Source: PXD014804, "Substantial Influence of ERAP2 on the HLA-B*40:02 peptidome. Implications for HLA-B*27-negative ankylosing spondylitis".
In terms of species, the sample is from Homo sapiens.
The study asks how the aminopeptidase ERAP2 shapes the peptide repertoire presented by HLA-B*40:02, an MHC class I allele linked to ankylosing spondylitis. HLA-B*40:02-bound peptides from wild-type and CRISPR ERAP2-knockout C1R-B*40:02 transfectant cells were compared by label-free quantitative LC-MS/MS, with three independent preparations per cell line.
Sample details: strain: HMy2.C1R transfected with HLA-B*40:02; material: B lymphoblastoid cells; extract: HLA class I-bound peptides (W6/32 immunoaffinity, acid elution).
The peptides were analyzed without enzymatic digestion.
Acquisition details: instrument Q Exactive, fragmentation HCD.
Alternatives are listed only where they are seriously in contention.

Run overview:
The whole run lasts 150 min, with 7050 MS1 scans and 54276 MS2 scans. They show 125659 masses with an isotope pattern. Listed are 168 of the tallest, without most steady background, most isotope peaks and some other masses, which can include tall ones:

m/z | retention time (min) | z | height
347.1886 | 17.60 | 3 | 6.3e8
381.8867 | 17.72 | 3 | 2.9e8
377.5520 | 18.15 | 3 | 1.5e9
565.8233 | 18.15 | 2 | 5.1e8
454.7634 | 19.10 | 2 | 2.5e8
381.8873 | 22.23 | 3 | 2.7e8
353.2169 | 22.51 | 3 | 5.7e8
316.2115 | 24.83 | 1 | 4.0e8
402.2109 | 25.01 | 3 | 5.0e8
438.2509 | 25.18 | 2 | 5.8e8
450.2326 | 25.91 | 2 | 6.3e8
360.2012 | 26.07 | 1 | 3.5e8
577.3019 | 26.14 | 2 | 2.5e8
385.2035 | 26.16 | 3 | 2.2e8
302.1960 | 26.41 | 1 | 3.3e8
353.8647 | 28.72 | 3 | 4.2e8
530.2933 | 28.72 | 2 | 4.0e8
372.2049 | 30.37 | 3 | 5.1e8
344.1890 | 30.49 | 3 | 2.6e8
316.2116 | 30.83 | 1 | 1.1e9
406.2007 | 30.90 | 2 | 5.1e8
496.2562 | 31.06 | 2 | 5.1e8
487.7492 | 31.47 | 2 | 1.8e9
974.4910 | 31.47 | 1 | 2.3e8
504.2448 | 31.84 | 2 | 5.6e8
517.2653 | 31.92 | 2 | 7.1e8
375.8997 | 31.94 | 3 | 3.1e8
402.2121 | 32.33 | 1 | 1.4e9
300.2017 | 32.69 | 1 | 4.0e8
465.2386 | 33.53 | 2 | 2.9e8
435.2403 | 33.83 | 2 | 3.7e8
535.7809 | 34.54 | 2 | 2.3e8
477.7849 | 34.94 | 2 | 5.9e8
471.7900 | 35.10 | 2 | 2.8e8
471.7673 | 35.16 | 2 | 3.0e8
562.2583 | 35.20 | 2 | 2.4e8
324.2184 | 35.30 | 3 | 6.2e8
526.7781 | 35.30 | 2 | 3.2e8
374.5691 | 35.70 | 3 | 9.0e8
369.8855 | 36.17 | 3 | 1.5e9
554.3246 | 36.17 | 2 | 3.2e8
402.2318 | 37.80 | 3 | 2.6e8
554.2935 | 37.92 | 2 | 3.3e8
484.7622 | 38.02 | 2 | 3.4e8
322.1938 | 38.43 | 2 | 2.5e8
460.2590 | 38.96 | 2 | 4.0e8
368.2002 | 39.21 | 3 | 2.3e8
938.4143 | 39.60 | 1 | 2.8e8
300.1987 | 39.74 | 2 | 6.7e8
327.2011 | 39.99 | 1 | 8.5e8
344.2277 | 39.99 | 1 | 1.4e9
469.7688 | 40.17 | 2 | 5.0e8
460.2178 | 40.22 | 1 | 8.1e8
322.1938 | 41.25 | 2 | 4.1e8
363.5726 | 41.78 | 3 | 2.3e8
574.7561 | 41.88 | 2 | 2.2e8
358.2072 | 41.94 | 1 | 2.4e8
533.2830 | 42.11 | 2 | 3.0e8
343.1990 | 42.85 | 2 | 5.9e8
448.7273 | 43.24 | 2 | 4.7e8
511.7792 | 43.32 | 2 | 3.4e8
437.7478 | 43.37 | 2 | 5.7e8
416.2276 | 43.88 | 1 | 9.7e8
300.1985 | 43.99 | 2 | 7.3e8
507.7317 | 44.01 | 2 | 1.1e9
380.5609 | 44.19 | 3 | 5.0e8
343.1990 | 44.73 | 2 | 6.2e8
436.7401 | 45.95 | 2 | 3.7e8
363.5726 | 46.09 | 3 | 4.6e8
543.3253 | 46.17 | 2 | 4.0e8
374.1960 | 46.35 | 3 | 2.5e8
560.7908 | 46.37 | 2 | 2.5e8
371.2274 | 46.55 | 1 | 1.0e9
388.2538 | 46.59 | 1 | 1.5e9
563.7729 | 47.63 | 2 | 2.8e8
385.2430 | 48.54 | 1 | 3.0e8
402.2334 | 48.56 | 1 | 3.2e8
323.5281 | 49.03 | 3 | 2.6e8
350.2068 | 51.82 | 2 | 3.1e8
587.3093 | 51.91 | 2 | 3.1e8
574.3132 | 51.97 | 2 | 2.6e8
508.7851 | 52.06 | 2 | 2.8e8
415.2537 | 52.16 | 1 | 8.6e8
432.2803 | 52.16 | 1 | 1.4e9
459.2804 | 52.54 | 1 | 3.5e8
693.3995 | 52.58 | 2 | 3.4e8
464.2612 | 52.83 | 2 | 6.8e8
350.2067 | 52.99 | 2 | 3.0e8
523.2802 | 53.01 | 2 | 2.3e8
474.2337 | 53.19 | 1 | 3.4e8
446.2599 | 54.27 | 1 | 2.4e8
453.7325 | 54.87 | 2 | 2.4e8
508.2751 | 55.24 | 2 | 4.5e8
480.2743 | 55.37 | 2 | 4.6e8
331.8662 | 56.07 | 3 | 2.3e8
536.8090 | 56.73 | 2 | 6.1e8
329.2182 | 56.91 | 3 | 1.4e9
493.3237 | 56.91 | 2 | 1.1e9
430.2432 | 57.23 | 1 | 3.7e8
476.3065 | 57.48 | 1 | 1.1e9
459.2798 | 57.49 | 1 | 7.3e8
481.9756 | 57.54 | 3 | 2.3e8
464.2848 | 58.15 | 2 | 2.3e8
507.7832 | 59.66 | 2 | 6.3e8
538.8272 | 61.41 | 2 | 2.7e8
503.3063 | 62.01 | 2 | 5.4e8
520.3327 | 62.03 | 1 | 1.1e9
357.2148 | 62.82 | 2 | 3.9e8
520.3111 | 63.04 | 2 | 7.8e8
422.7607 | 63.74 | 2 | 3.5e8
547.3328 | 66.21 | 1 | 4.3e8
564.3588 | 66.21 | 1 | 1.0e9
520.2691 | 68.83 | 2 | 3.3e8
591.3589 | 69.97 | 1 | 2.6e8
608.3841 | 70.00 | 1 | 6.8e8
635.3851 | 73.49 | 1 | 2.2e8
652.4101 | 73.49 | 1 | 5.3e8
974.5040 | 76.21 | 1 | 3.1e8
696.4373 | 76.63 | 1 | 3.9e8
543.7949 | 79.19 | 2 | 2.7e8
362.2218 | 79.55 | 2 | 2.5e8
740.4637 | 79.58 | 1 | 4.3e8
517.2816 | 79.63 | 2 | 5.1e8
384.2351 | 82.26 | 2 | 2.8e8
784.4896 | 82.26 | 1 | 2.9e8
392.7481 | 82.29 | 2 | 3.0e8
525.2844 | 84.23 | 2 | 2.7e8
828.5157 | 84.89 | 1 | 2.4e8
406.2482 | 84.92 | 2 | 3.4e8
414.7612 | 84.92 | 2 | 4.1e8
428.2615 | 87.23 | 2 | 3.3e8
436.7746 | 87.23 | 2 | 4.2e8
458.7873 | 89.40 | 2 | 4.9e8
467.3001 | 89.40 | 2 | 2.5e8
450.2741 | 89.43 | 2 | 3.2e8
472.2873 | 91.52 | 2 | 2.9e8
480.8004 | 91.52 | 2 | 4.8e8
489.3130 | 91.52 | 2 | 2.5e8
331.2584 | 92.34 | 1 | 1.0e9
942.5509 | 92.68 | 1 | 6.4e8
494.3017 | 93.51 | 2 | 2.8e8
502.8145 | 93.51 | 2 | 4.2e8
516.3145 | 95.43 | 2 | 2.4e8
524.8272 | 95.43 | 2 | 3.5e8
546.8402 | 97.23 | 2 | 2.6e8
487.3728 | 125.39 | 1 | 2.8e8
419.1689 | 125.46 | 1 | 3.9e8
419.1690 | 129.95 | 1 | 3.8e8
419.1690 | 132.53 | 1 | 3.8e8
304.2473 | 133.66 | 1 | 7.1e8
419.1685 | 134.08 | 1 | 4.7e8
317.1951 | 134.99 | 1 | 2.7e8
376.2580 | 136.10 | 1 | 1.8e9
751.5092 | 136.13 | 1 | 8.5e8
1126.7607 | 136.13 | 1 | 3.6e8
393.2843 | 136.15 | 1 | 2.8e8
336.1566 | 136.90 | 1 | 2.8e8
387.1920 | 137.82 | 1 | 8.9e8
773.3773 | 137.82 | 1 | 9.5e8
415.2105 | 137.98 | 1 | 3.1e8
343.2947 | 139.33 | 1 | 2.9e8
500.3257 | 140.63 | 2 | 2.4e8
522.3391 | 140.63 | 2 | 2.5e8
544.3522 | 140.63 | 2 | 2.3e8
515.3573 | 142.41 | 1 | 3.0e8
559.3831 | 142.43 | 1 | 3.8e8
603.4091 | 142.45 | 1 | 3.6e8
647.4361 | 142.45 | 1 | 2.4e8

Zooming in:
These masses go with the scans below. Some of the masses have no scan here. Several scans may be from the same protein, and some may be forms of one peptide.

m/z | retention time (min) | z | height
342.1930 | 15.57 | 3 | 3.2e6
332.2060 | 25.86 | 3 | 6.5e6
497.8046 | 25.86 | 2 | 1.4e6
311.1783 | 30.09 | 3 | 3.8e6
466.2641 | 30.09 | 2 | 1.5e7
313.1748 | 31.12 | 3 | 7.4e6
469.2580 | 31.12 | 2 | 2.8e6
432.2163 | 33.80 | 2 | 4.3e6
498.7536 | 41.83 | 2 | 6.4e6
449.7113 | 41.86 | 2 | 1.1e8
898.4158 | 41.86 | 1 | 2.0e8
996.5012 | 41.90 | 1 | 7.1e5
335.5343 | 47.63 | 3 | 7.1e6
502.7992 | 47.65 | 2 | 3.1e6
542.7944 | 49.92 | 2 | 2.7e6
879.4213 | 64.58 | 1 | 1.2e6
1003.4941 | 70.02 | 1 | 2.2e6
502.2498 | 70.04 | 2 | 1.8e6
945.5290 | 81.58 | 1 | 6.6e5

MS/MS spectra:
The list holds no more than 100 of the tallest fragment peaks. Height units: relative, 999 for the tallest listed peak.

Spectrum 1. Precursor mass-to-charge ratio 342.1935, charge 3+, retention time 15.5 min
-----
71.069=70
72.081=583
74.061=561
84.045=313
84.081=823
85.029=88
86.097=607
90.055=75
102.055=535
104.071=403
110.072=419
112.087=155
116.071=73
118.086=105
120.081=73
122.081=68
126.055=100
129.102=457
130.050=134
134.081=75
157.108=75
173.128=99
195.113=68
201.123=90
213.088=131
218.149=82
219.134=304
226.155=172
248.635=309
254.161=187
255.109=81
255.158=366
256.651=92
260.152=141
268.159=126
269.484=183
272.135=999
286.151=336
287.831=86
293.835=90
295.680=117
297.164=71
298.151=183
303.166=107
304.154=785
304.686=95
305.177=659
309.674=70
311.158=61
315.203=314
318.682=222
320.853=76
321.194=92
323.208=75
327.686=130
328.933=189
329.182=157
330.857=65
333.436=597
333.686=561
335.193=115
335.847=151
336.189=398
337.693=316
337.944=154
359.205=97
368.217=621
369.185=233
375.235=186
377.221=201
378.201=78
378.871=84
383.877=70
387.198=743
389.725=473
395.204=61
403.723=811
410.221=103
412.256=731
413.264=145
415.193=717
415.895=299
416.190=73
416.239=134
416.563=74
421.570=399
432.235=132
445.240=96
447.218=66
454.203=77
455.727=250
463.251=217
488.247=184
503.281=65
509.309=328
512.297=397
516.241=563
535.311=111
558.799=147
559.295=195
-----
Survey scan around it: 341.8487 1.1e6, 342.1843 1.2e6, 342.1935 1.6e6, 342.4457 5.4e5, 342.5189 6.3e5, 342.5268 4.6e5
Identified fragments: y1 +V at 118.086, y2 +T at 219.134, y6(2+) at 327.686, y7(2+) +V at 377.221, b2 +RD at 272.135, b6(2+) at 335.193, b7(2+) +H at 403.723, y2-H2O at 201.123, y6-H2O(2+) at 318.682, y7-H2O(2+) at 368.217, b2-NH3 at 255.109, b8-H2O(2+) at 445.240, prec-H2O(3+) at 336.189, imm. V at 72.081, imm. T at 74.061, imm. H at 110.072, imm. R-NH3 at 112.087
Candidates, best first:
1. RDVRAAHTV	98%
Further peaks fit a co-eluting peptide: RETEPPPKA (3+, m/z 342.19): y1 at 90.055, y2 at 218.149, b2 at 286.151, y3 at 315.203, b3 at 387.198, y4 at 412.256, y5 at 509.309, b4 at 516.241

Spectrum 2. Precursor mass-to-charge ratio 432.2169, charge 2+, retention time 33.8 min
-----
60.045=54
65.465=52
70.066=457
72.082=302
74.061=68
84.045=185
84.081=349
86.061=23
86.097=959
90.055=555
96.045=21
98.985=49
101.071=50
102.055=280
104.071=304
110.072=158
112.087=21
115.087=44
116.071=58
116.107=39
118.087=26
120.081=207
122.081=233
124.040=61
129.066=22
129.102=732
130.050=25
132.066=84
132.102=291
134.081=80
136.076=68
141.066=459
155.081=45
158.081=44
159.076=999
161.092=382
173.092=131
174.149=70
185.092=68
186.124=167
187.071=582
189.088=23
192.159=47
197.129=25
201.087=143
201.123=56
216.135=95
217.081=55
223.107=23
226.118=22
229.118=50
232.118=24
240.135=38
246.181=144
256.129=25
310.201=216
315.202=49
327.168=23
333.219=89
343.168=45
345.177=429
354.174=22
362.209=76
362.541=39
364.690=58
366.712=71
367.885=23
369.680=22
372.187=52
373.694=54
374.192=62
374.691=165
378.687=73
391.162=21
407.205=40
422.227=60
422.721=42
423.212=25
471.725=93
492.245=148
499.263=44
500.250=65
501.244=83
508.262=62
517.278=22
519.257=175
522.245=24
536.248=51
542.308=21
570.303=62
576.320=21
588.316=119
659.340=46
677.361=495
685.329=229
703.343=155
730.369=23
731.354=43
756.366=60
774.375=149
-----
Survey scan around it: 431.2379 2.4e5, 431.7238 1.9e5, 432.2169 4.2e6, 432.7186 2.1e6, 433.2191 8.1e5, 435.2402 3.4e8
Identified fragments: y1 +A at 90.055, y2 +A at 161.092, y4 +PS at 345.177, y5 +F at 492.245, y7 +GK at 677.361, b2 +GE at 187.071, b4 +GK at 372.187, b5 +F at 519.257, b7 +PS at 703.343, b8 +A at 774.375, y4-H2O at 327.168, b4-H2O at 354.174, b5-H2O at 501.244, b7-H2O at 685.329, b7-H2O(2+) at 343.168, b8-H2O at 756.366, b8-H2O(2+) at 378.687, a2 at 159.076, prec-H2O(2+) at 423.212, internal PSA at 256.129, imm. S at 60.045, imm. P at 70.066, imm. E-H2O at 84.045, imm. K-NH3 at 84.081, imm. E at 102.055, imm. F at 120.081
Candidates, best first:
1. GEGKFPSAA	99%

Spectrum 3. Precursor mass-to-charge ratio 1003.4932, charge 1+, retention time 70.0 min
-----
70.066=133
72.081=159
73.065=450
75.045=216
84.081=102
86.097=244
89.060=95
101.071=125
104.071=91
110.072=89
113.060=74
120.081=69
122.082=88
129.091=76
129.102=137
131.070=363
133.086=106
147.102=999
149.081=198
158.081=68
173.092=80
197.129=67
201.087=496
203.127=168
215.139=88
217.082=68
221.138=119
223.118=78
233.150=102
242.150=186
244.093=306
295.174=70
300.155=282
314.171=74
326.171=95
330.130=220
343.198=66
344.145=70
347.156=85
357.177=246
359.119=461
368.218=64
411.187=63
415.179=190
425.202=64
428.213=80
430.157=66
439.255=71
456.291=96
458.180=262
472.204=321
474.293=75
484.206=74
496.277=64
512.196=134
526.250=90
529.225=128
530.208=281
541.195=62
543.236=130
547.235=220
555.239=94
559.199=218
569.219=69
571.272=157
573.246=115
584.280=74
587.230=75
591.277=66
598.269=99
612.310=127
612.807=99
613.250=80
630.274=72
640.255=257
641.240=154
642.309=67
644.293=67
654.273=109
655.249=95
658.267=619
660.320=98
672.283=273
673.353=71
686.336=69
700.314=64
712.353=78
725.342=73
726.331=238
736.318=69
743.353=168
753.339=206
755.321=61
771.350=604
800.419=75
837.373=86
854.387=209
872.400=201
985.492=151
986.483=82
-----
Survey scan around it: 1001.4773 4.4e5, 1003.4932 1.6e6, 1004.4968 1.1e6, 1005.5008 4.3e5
Identified fragments: y2 +TI at 233.150, y4 +QL at 474.293, b2 +AE at 201.087, b3 +V at 300.155, b4 +D at 415.179, b5 +D at 530.208, b6 +Q at 658.267, b7 +L at 771.350, b8 +T at 872.400, y2-H2O at 215.139, y6-H2O at 686.336, b5-H2O at 512.196, b6-H2O at 640.255, b6-NH3 at 641.240, b7-H2O at 753.339, b8-H2O at 854.387, a2 at 173.092, a6 at 630.274, a7 at 743.353, prec-H2O at 985.492, internal VDD at 330.130, internal QLT at 343.198, internal EVD at 344.145, internal DQL at 357.177, internal DDQ at 359.119, internal DDQL at 472.204, imm. V at 72.081, imm. L/I at 86.097, imm. Q at 101.071
Candidates, best first:
1. AEVDDQLTI	99%

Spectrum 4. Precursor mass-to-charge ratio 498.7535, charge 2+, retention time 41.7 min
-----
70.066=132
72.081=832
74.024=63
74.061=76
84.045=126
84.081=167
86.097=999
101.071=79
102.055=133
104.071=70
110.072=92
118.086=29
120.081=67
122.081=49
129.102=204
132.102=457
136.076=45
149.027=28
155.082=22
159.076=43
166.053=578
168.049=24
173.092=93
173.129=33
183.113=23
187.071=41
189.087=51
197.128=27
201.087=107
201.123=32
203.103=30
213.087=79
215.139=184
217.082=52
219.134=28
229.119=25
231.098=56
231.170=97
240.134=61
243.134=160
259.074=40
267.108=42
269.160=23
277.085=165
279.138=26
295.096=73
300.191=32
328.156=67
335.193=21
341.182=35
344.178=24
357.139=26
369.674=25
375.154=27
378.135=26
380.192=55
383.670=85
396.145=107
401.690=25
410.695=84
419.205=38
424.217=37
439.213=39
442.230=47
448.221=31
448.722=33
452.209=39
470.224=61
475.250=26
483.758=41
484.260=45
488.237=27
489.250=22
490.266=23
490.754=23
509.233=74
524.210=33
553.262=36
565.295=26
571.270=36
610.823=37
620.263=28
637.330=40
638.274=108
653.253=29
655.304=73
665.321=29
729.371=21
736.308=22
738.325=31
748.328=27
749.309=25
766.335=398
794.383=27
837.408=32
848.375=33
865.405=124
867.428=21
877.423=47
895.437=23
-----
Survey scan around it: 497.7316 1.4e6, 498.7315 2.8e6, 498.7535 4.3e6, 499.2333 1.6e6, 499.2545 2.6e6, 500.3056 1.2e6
Identified fragments: y1 +L at 132.102, y2 +V at 231.170, b2 +LE at 243.134, b3 +H at 380.192, b4 +E at 509.233, b5 +E at 638.274, b6 +Q at 766.335, b6(2+) at 383.670, b7 +V at 865.405, b5-H2O at 620.263, b6-H2O at 748.328, b6-NH3 at 749.309, b6-NH3(2+) at 375.154, b7-NH3 at 848.375, a2 at 215.139, a7 at 837.408, internal EH at 267.108, internal HEEQ at 524.210, imm. V at 72.081, imm. E-H2O at 84.045, imm. L/I at 86.097, imm. Q at 101.071, imm. E at 102.055, imm. H at 110.072
Candidates, best first:
1. LEHEEQVL	98%

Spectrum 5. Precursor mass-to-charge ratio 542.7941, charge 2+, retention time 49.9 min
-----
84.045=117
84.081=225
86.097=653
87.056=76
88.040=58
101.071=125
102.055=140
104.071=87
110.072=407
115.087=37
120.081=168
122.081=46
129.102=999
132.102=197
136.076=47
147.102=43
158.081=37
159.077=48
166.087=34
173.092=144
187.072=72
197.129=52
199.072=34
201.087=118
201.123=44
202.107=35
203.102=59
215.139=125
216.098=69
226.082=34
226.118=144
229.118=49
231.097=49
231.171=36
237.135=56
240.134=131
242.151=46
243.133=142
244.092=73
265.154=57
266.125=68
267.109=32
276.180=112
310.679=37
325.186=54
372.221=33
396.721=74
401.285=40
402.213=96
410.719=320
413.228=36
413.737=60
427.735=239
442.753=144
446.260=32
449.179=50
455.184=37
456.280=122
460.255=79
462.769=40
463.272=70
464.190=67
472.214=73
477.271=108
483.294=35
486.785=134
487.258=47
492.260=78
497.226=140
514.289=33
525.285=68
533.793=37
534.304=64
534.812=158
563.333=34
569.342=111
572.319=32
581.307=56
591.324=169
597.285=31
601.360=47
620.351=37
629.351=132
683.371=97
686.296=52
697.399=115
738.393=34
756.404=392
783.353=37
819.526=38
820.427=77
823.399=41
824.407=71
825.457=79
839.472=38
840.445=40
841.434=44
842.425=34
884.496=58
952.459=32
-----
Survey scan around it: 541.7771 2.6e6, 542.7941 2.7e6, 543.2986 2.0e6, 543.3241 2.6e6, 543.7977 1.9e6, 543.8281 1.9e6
Identified fragments: y1 +F at 166.087, y2 +V at 265.154, y3 +H at 402.213, y5 +GI at 572.319, y7 +PS at 756.404, y8 +K at 884.496, y8(2+) at 442.753, b2 +AE at 201.087, b7 at 683.371, b8 +H at 820.427, b8(2+) at 410.719, b9(2+) +V at 460.255, y7-H2O at 738.393, a2 at 173.092, prec-H2O(2+) at 533.793, internal PSGIHV at 591.324, imm. E-H2O at 84.045, imm. K-NH3 at 84.081, imm. L/I at 86.097, imm. E at 102.055, imm. H at 110.072, imm. F at 120.081
Candidates, best first:
1. AEKPSGIHVF	99%

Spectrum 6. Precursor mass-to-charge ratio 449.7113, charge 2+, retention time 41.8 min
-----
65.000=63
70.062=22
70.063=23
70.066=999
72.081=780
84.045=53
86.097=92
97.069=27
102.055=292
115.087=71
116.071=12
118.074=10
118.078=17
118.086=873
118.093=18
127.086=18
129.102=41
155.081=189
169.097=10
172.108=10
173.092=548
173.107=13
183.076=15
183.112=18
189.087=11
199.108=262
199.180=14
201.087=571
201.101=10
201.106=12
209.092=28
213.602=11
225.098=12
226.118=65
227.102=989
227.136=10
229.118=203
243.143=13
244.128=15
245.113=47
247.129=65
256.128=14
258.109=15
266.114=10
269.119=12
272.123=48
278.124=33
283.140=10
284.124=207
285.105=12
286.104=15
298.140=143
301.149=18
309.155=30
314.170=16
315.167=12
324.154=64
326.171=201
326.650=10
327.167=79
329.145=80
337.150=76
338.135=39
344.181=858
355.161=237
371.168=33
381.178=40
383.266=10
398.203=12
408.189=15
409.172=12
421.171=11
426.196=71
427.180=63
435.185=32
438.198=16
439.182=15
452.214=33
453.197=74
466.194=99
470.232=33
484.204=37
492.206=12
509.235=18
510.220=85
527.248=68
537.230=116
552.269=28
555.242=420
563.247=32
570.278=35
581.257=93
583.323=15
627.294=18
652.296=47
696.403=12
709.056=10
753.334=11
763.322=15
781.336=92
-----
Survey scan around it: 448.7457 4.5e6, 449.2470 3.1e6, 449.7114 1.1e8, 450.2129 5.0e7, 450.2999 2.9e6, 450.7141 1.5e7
Identified fragments: y1 +V at 118.086, y2 +E at 247.129, y3 +P at 344.181, b2 +PQ at 226.118, b3 +E at 355.161, b4 +E at 484.204, b5 +A at 555.242, b6 +P at 652.296, b7 +E at 781.336, y2-H2O at 229.118, y3-H2O at 326.171, b2-NH3 at 209.092, b3-H2O at 337.150, b3-NH3 at 338.135, b4-H2O at 466.194, b5-H2O at 537.230, b7-H2O at 763.322, a3 at 327.167, a5 at 527.248, internal AP at 169.097, internal EA-CO at 173.092, internal EA-H2O at 183.076, internal PE-CO at 199.108, internal EA at 201.087, internal PE at 227.102, internal QE at 258.109, internal EAP at 298.140, internal EEAP at 427.180, imm. P at 70.066, imm. V at 72.081, imm. E-H2O at 84.045, imm. E at 102.055
Candidates, best first:
1. PQEEAPEV	90%

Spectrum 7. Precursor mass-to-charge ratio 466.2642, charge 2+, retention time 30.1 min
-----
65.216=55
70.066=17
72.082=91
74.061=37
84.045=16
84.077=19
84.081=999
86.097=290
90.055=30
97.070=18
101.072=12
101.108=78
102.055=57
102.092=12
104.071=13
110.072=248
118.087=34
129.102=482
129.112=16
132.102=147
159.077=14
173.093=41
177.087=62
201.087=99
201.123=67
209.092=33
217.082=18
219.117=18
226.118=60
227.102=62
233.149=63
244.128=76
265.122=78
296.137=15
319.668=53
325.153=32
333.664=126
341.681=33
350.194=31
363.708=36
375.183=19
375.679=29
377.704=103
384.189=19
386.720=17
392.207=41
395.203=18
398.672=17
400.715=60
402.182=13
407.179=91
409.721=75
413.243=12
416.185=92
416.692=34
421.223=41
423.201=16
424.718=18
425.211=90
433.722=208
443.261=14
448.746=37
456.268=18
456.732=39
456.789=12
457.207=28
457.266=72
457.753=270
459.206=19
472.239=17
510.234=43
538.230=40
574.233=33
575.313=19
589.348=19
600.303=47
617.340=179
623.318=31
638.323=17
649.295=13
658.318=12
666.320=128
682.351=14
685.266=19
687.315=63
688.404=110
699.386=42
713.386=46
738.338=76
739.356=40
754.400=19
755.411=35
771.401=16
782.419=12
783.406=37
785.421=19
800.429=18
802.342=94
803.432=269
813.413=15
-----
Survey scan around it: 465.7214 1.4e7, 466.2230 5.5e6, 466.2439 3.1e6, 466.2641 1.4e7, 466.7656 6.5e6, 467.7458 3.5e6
Identified fragments: y1 +L at 132.102, y2 +T at 233.149, y5 +RGE at 575.313, y6 +I at 688.404, y7 +D at 803.432, b2 +KD at 244.128, b6 at 699.386, b6(2+) at 350.194, b7 +T at 800.429, b7(2+) at 400.715, y7-H2O at 785.421, b2-H2O at 226.118, b2-NH3 at 227.102, b6-NH3 at 682.351, b6-NH3(2+) at 341.681, b7-H2O at 782.419, b7-NH3 at 783.406, b7-NH3(2+) at 392.207, a1 at 101.108, prec-H2O(2+) at 457.266, prec-NH3(2+) at 457.753, imm. T at 74.061, imm. E-H2O at 84.045, imm. K-NH3 at 84.081, imm. L/I at 86.097, imm. E at 102.055, imm. R at 129.112
Candidates, best first:
1. KDIRGETL	95%
Further peaks fit a co-eluting peptide: KDIDGHM[+15.9949]V (2+, m/z 465.72): y1 at 118.087, y2 at 265.122, y3 at 402.182, b4 at 472.239, y5 at 574.233, b6 at 666.320, y6 at 687.315, y7 at 802.342

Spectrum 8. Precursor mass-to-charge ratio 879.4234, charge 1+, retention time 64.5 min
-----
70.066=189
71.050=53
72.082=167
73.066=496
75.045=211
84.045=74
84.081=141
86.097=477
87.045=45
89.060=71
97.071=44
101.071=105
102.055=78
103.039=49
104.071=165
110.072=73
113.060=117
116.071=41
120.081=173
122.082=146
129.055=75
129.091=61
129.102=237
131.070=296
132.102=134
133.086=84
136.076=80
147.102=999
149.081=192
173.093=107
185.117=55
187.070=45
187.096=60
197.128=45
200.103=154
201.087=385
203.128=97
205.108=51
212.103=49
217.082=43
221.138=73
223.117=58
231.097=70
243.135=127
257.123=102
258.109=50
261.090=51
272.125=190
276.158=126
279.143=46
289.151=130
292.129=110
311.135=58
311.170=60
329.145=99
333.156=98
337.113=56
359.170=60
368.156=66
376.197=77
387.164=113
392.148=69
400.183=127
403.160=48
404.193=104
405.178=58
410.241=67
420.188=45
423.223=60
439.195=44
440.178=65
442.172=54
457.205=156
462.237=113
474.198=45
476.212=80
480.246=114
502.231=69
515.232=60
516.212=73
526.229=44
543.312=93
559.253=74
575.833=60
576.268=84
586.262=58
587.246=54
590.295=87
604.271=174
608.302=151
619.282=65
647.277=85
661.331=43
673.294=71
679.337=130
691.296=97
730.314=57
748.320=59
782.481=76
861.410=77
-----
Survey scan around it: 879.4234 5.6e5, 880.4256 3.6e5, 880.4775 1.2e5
Identified fragments: y1 +L at 132.102, y3 +SG at 276.158, y4 +F at 423.223, y5 +G at 480.246, y6 +Q at 608.302, y7 +A at 679.337, b2 +AE at 201.087, b3 +A at 272.125, b4 +Q at 400.183, b5 +G at 457.205, b6 +F at 604.271, b7 +S at 691.296, b8 +G at 748.320, y5-H2O at 462.237, y6-H2O at 590.295, y7-H2O at 661.331, b5-H2O at 439.195, b5-NH3 at 440.178, b6-H2O at 586.262, b6-NH3 at 587.246, b7-H2O at 673.294, b8-H2O at 730.314, a2 at 173.093, prec-H2O at 861.410, internal AQG at 257.123, internal GFS at 292.129, internal EAQ-H2O at 311.135, internal EAQ at 329.145, internal QGF at 333.156, internal AQGF at 404.193, internal QGFS at 420.188, imm. E-H2O at 84.045, imm. L/I at 86.097, imm. Q at 101.071, imm. E at 102.055, imm. F at 120.081
Candidates, best first:
1. AEAQGFSGL	99%

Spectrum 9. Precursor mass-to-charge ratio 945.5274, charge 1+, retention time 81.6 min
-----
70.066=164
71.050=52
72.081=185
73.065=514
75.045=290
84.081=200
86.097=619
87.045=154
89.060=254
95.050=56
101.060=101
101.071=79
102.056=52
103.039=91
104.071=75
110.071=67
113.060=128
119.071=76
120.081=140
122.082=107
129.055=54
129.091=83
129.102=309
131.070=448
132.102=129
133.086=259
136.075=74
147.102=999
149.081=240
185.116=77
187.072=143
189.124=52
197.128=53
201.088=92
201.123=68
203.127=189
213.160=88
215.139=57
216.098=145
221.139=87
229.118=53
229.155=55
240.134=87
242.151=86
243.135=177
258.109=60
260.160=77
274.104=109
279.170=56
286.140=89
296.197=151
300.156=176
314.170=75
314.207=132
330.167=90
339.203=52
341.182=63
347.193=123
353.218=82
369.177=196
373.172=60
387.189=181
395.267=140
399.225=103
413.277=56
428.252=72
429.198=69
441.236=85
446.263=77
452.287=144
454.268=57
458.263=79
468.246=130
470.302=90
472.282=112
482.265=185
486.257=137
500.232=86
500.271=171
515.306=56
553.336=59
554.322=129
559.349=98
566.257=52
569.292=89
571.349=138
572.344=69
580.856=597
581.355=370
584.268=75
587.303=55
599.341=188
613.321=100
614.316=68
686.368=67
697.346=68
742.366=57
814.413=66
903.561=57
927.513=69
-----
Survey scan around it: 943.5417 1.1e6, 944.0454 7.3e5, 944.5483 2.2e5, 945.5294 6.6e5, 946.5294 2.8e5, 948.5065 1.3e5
Identified fragments: y1 +L at 132.102, y2 +Q at 260.160, y3 +S at 347.193, y4 +V at 446.263, y5 +L at 559.349, b2 +GE at 187.072, b3 +S at 274.104, b4 +I at 387.189, b5 +L at 500.271, b6 +V at 599.341, b7 +S at 686.368, y2-H2O at 242.151, y4-H2O at 428.252, b4-H2O at 369.177, b5-H2O at 482.265, a6 at 571.349, prec-H2O at 927.513, imm. V at 72.081, imm. L/I at 86.097, imm. Q at 101.071, imm. E at 102.056
Candidates, best first:
1. GESILVSQL	85%
2. ELGSLVQSL	5%
The fragments do not clearly separate these candidates.

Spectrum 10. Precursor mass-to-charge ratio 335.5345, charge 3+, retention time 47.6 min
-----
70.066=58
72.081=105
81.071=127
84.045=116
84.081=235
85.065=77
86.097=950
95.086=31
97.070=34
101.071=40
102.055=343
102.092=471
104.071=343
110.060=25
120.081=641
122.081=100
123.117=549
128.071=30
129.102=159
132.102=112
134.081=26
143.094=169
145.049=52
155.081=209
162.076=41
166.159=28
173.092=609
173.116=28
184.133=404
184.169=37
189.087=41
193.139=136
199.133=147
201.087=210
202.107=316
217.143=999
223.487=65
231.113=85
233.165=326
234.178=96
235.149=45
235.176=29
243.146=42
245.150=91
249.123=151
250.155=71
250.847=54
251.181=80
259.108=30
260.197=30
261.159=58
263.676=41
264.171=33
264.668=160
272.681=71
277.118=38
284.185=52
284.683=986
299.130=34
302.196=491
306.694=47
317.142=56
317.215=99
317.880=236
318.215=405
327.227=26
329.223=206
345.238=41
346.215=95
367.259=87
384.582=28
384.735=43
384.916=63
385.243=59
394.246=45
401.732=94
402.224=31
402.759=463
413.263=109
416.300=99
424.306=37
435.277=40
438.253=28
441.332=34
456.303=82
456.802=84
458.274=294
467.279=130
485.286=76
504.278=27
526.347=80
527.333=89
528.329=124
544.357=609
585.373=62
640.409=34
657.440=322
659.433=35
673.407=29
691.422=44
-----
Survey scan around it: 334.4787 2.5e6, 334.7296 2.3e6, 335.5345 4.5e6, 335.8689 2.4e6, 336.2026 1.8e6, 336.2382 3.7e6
Identified fragments: y1 +L at 132.102, y2 +K at 260.197, y3 +R at 416.300, y4 +Q at 544.357, y4(2+) at 272.681, y5 +L at 657.440, y5(2+) at 329.223, y6(2+) +F at 402.759, y7(2+) +E at 467.279, b2 +AE at 201.087, y4-H2O at 526.347, y4-NH3 at 527.333, y4-NH3(2+) at 264.171, y5-NH3 at 640.409, y6-NH3(2+) at 394.246, y7-H2O(2+) at 458.274, a2 at 173.092, internal QRK at 413.263, imm. E-H2O at 84.045, imm. K-NH3 at 84.081, imm. L/I at 86.097, imm. Q at 101.071, imm. E at 102.055, imm. F at 120.081
Candidates, best first:
1. AEFLQRKL	99%

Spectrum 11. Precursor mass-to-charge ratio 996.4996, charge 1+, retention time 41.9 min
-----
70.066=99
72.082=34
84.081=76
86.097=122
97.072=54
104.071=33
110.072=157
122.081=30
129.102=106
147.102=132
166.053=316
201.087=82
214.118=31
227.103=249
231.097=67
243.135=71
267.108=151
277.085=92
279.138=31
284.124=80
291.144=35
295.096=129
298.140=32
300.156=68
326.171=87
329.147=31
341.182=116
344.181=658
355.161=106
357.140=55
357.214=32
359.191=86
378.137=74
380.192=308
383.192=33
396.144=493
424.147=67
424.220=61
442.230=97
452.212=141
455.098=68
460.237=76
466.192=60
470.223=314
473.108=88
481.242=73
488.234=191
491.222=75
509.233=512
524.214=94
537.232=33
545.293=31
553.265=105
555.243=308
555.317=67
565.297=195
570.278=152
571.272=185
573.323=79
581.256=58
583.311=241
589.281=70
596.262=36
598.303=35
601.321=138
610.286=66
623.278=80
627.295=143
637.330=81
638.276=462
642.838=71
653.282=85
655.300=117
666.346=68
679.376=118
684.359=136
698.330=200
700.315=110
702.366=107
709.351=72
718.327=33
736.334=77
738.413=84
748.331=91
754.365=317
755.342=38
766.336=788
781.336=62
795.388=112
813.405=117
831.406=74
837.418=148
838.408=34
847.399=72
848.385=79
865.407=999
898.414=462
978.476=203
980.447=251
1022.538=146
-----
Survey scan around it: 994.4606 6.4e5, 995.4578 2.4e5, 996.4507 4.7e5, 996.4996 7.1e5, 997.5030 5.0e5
Same neutral mass as scan 4, in a different charge state and at about the same time. Recurring here: scan 4's b2, b3, b4, b5, b6 and b7.
Identified fragments: y6 at 754.365, b2 +LE at 243.135, b3 +H at 380.192, b4 +E at 509.233, b5 +E at 638.276, b6 +Q at 766.336, b7 +V at 865.407, b4-H2O at 491.222, b6-H2O at 748.331, b7-H2O at 847.399, b7-NH3 at 848.385, a4 at 481.242, a5 at 610.286, prec-H2O at 978.476, imm. V at 72.082, imm. L/I at 86.097, imm. H at 110.072
Candidates, best first:
1. LEHEEQVL	98%
Further peaks fit a co-eluting peptide: IETGSITEM[+15.9949] (1+, m/z 996.46): y1 at 166.053, y2 at 295.096, b3 at 344.181, y3 at 396.144, b5 at 488.234, y5 at 596.262, b6 at 601.321, y6 at 653.282, b7 at 702.366, b8 at 831.406

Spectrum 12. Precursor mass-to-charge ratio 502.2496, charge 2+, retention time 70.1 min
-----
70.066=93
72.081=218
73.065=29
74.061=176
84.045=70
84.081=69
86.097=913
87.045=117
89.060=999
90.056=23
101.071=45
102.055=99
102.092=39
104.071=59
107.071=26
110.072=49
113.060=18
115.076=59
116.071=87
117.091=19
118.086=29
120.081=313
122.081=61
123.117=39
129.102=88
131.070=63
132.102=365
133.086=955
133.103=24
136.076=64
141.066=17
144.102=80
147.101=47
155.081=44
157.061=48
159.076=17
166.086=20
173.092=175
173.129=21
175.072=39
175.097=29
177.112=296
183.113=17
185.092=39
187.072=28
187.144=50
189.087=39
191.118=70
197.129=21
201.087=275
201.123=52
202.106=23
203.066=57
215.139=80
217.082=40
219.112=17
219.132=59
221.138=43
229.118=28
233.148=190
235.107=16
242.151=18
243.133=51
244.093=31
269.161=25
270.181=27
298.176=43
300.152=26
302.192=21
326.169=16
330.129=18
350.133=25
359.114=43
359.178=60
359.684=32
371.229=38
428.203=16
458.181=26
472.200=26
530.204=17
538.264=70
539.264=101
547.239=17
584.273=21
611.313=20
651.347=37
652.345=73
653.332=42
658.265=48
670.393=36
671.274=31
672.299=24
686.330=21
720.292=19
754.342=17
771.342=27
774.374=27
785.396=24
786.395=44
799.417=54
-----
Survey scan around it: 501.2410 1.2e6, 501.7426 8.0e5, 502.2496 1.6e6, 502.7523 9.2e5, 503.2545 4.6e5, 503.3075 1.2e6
The same neutral mass as scan 3, at another charge and at about the same time. The peaks in common include that scan's b2, b3, b5, b6, b7 and y2.
Identified fragments: y1 +I at 132.102, y2 +T at 233.148, b2 +AE at 201.087, b3 +V at 300.152, b5 +DD at 530.204, b6 +Q at 658.265, b7 +L at 771.342, y2-H2O at 215.139, y6-H2O at 686.330, y7-H2O at 785.396, y7-NH3 at 786.395, a2 at 173.092, internal VDD at 330.129, internal DDQL at 472.200, imm. V at 72.081, imm. T at 74.061, imm. E-H2O at 84.045, imm. L/I at 86.097, imm. Q at 101.071, imm. E at 102.055
Candidates, best first:
1. AEVDDQLTI	98%

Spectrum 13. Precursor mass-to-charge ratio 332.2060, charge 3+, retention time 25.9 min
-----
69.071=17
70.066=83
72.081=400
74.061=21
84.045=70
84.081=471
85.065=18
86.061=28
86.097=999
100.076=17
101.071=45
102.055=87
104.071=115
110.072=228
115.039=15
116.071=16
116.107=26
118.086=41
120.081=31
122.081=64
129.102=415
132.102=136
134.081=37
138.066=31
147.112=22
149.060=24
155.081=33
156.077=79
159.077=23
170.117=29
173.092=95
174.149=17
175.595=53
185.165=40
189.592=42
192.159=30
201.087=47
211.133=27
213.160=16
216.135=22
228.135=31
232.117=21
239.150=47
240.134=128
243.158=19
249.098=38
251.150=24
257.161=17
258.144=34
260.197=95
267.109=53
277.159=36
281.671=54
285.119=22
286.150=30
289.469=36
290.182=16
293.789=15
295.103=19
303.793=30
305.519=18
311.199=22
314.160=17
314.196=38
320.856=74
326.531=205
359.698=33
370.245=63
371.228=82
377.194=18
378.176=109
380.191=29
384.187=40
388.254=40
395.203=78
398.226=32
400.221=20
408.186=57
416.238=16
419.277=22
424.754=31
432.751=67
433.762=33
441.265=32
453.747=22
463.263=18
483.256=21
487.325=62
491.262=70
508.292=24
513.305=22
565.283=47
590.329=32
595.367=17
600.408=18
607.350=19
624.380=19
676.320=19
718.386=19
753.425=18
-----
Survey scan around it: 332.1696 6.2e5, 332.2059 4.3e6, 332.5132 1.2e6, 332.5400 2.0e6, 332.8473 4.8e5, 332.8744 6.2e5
Identified fragments: y1 +L at 132.102, y2 +K at 260.197, y3 +Q at 388.254, y4 +V at 487.325, y5 +L at 600.408, y7(2+) +EH at 433.762, b2 +KE at 258.144, b3 +H at 395.203, b4 +L at 508.292, b5 +V at 607.350, y3-H2O at 370.245, y3-NH3 at 371.228, y7-H2O(2+) at 424.754, b2-H2O at 240.134, b3-H2O at 377.194, b3-NH3 at 378.176, b3-NH3(2+) at 189.592, b4-NH3 at 491.262, b5-NH3 at 590.329, b6-NH3 at 718.386, b6-NH3(2+) at 359.698, prec-NH3(3+) at 326.531, internal LV-CO at 185.165, internal LV at 213.160, internal VQ at 228.135, internal EH-H2O at 249.098, internal HL at 251.150, internal QK at 257.161, internal EH at 267.109, internal EHL at 380.191, imm. V at 72.081, imm. E-H2O at 84.045, imm. K-NH3 at 84.081, imm. L/I at 86.097, imm. Q at 101.071, imm. E at 102.055, imm. H at 110.072
Candidates, best first:
1. KEHLVQKL	99%

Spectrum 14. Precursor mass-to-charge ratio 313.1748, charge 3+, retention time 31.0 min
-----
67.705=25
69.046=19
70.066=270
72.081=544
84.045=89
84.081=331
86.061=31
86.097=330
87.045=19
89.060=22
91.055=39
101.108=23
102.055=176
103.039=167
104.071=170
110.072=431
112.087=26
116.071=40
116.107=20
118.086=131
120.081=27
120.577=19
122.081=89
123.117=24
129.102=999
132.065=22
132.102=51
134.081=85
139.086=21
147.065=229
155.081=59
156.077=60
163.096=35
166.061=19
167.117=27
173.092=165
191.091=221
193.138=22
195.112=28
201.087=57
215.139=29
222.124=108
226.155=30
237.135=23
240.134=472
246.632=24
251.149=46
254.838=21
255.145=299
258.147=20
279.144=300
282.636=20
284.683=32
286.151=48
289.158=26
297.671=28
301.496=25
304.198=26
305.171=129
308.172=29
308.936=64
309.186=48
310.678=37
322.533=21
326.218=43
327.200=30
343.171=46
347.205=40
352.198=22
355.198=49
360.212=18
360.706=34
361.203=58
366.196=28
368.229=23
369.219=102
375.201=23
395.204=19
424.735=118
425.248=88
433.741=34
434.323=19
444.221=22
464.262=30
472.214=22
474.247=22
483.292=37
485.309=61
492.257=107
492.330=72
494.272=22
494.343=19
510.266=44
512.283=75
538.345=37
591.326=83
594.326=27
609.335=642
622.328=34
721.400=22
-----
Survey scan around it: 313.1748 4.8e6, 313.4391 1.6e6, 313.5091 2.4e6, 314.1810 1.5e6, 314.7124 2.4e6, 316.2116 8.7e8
Against scan 5, this peptide measures about 147.07 Da lighter. Shared peaks include that scan's b2. Shifted by that mass, divided by the ion's charge: that scan's y2 to 118.086 (y1 here), y3 to 255.145 (y2 here), y5 to 425.248 (y4 here), y7 to 609.335 (y6 here), y8(2+) to 369.219 (y7(2+) here).
Identified fragments: y1 +V at 118.086, y2 +H at 255.145, y3 +I at 368.229, y4 +G at 425.248, y5 +S at 512.283, y6 +P at 609.335, y6(2+) at 305.171, y7(2+) +K at 369.219, y8(2+) +E at 433.741, b2 +AE at 201.087, y2-H2O at 237.135, y5-H2O at 494.272, y6-H2O at 591.326, y7-H2O(2+) at 360.212, y7-NH3(2+) at 360.706, y8-H2O(2+) at 424.735, a2 at 173.092, internal GIH at 308.172, internal EKP at 355.198, internal SGIH at 395.204, internal PSGIH at 492.257, imm. P at 70.066, imm. V at 72.081, imm. E-H2O at 84.045, imm. K-NH3 at 84.081, imm. L/I at 86.097, imm. K at 101.108, imm. E at 102.055, imm. H at 110.072
Candidates, best first:
1. AEKPSGIHV	99%

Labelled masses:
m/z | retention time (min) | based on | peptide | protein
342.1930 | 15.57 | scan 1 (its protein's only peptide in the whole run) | RDVRAAHTV | BCAS4 (rests on one peptide)
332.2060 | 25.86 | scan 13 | KEHLVQKL | GOLGA3
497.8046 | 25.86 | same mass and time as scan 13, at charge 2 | KEHLVQKL | GOLGA3
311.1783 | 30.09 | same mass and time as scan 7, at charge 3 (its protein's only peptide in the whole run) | KDIRGETL | RDH13 (rests on one peptide)
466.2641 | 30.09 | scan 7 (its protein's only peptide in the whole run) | KDIRGETL | RDH13 (rests on one peptide)
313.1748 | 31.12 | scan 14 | AEKPSGIHV | MOXD1
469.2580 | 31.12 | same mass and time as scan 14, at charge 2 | AEKPSGIHV | MOXD1
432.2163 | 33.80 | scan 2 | GEGKFPSAA | MTBP
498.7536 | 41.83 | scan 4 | LEHEEQVL | NUP133
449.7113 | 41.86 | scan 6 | PQEEAPEV | -
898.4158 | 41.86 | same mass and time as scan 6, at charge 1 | PQEEAPEV | -
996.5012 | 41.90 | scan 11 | LEHEEQVL | NUP133
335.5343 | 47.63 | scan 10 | AEFLQRKL | VPS18
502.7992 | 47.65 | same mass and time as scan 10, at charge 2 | AEFLQRKL | VPS18
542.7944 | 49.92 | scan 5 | AEKPSGIHVF | MOXD1
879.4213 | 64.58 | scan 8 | AEAQGFSGL | VPS18
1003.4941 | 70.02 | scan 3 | AEVDDQLTI | NUP133
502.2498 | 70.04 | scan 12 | AEVDDQLTI | NUP133
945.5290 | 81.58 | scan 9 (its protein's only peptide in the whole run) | GESILVSQL | INTS2 (rests on one peptide)

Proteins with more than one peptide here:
- Scans 3, 4, 11 and 12: 2 peptides of Nuclear pore complex protein Nup133 (NUP133, Q8WUM0). These scans cover residues 99-107 and 704-711 of its 1156 residues.
- Scans 5 and 14: 2 peptides of DBH-like monooxygenase protein 1 (MOXD1, Q6UVY6). These scans cover residues 375-384 of its 613 residues.
- Scans 8 and 10: 2 peptides of Vacuolar protein sorting-associated protein 18 homolog (VPS18, Q9P253). These scans cover residues 239-247 and 470-477 of its 973 residues.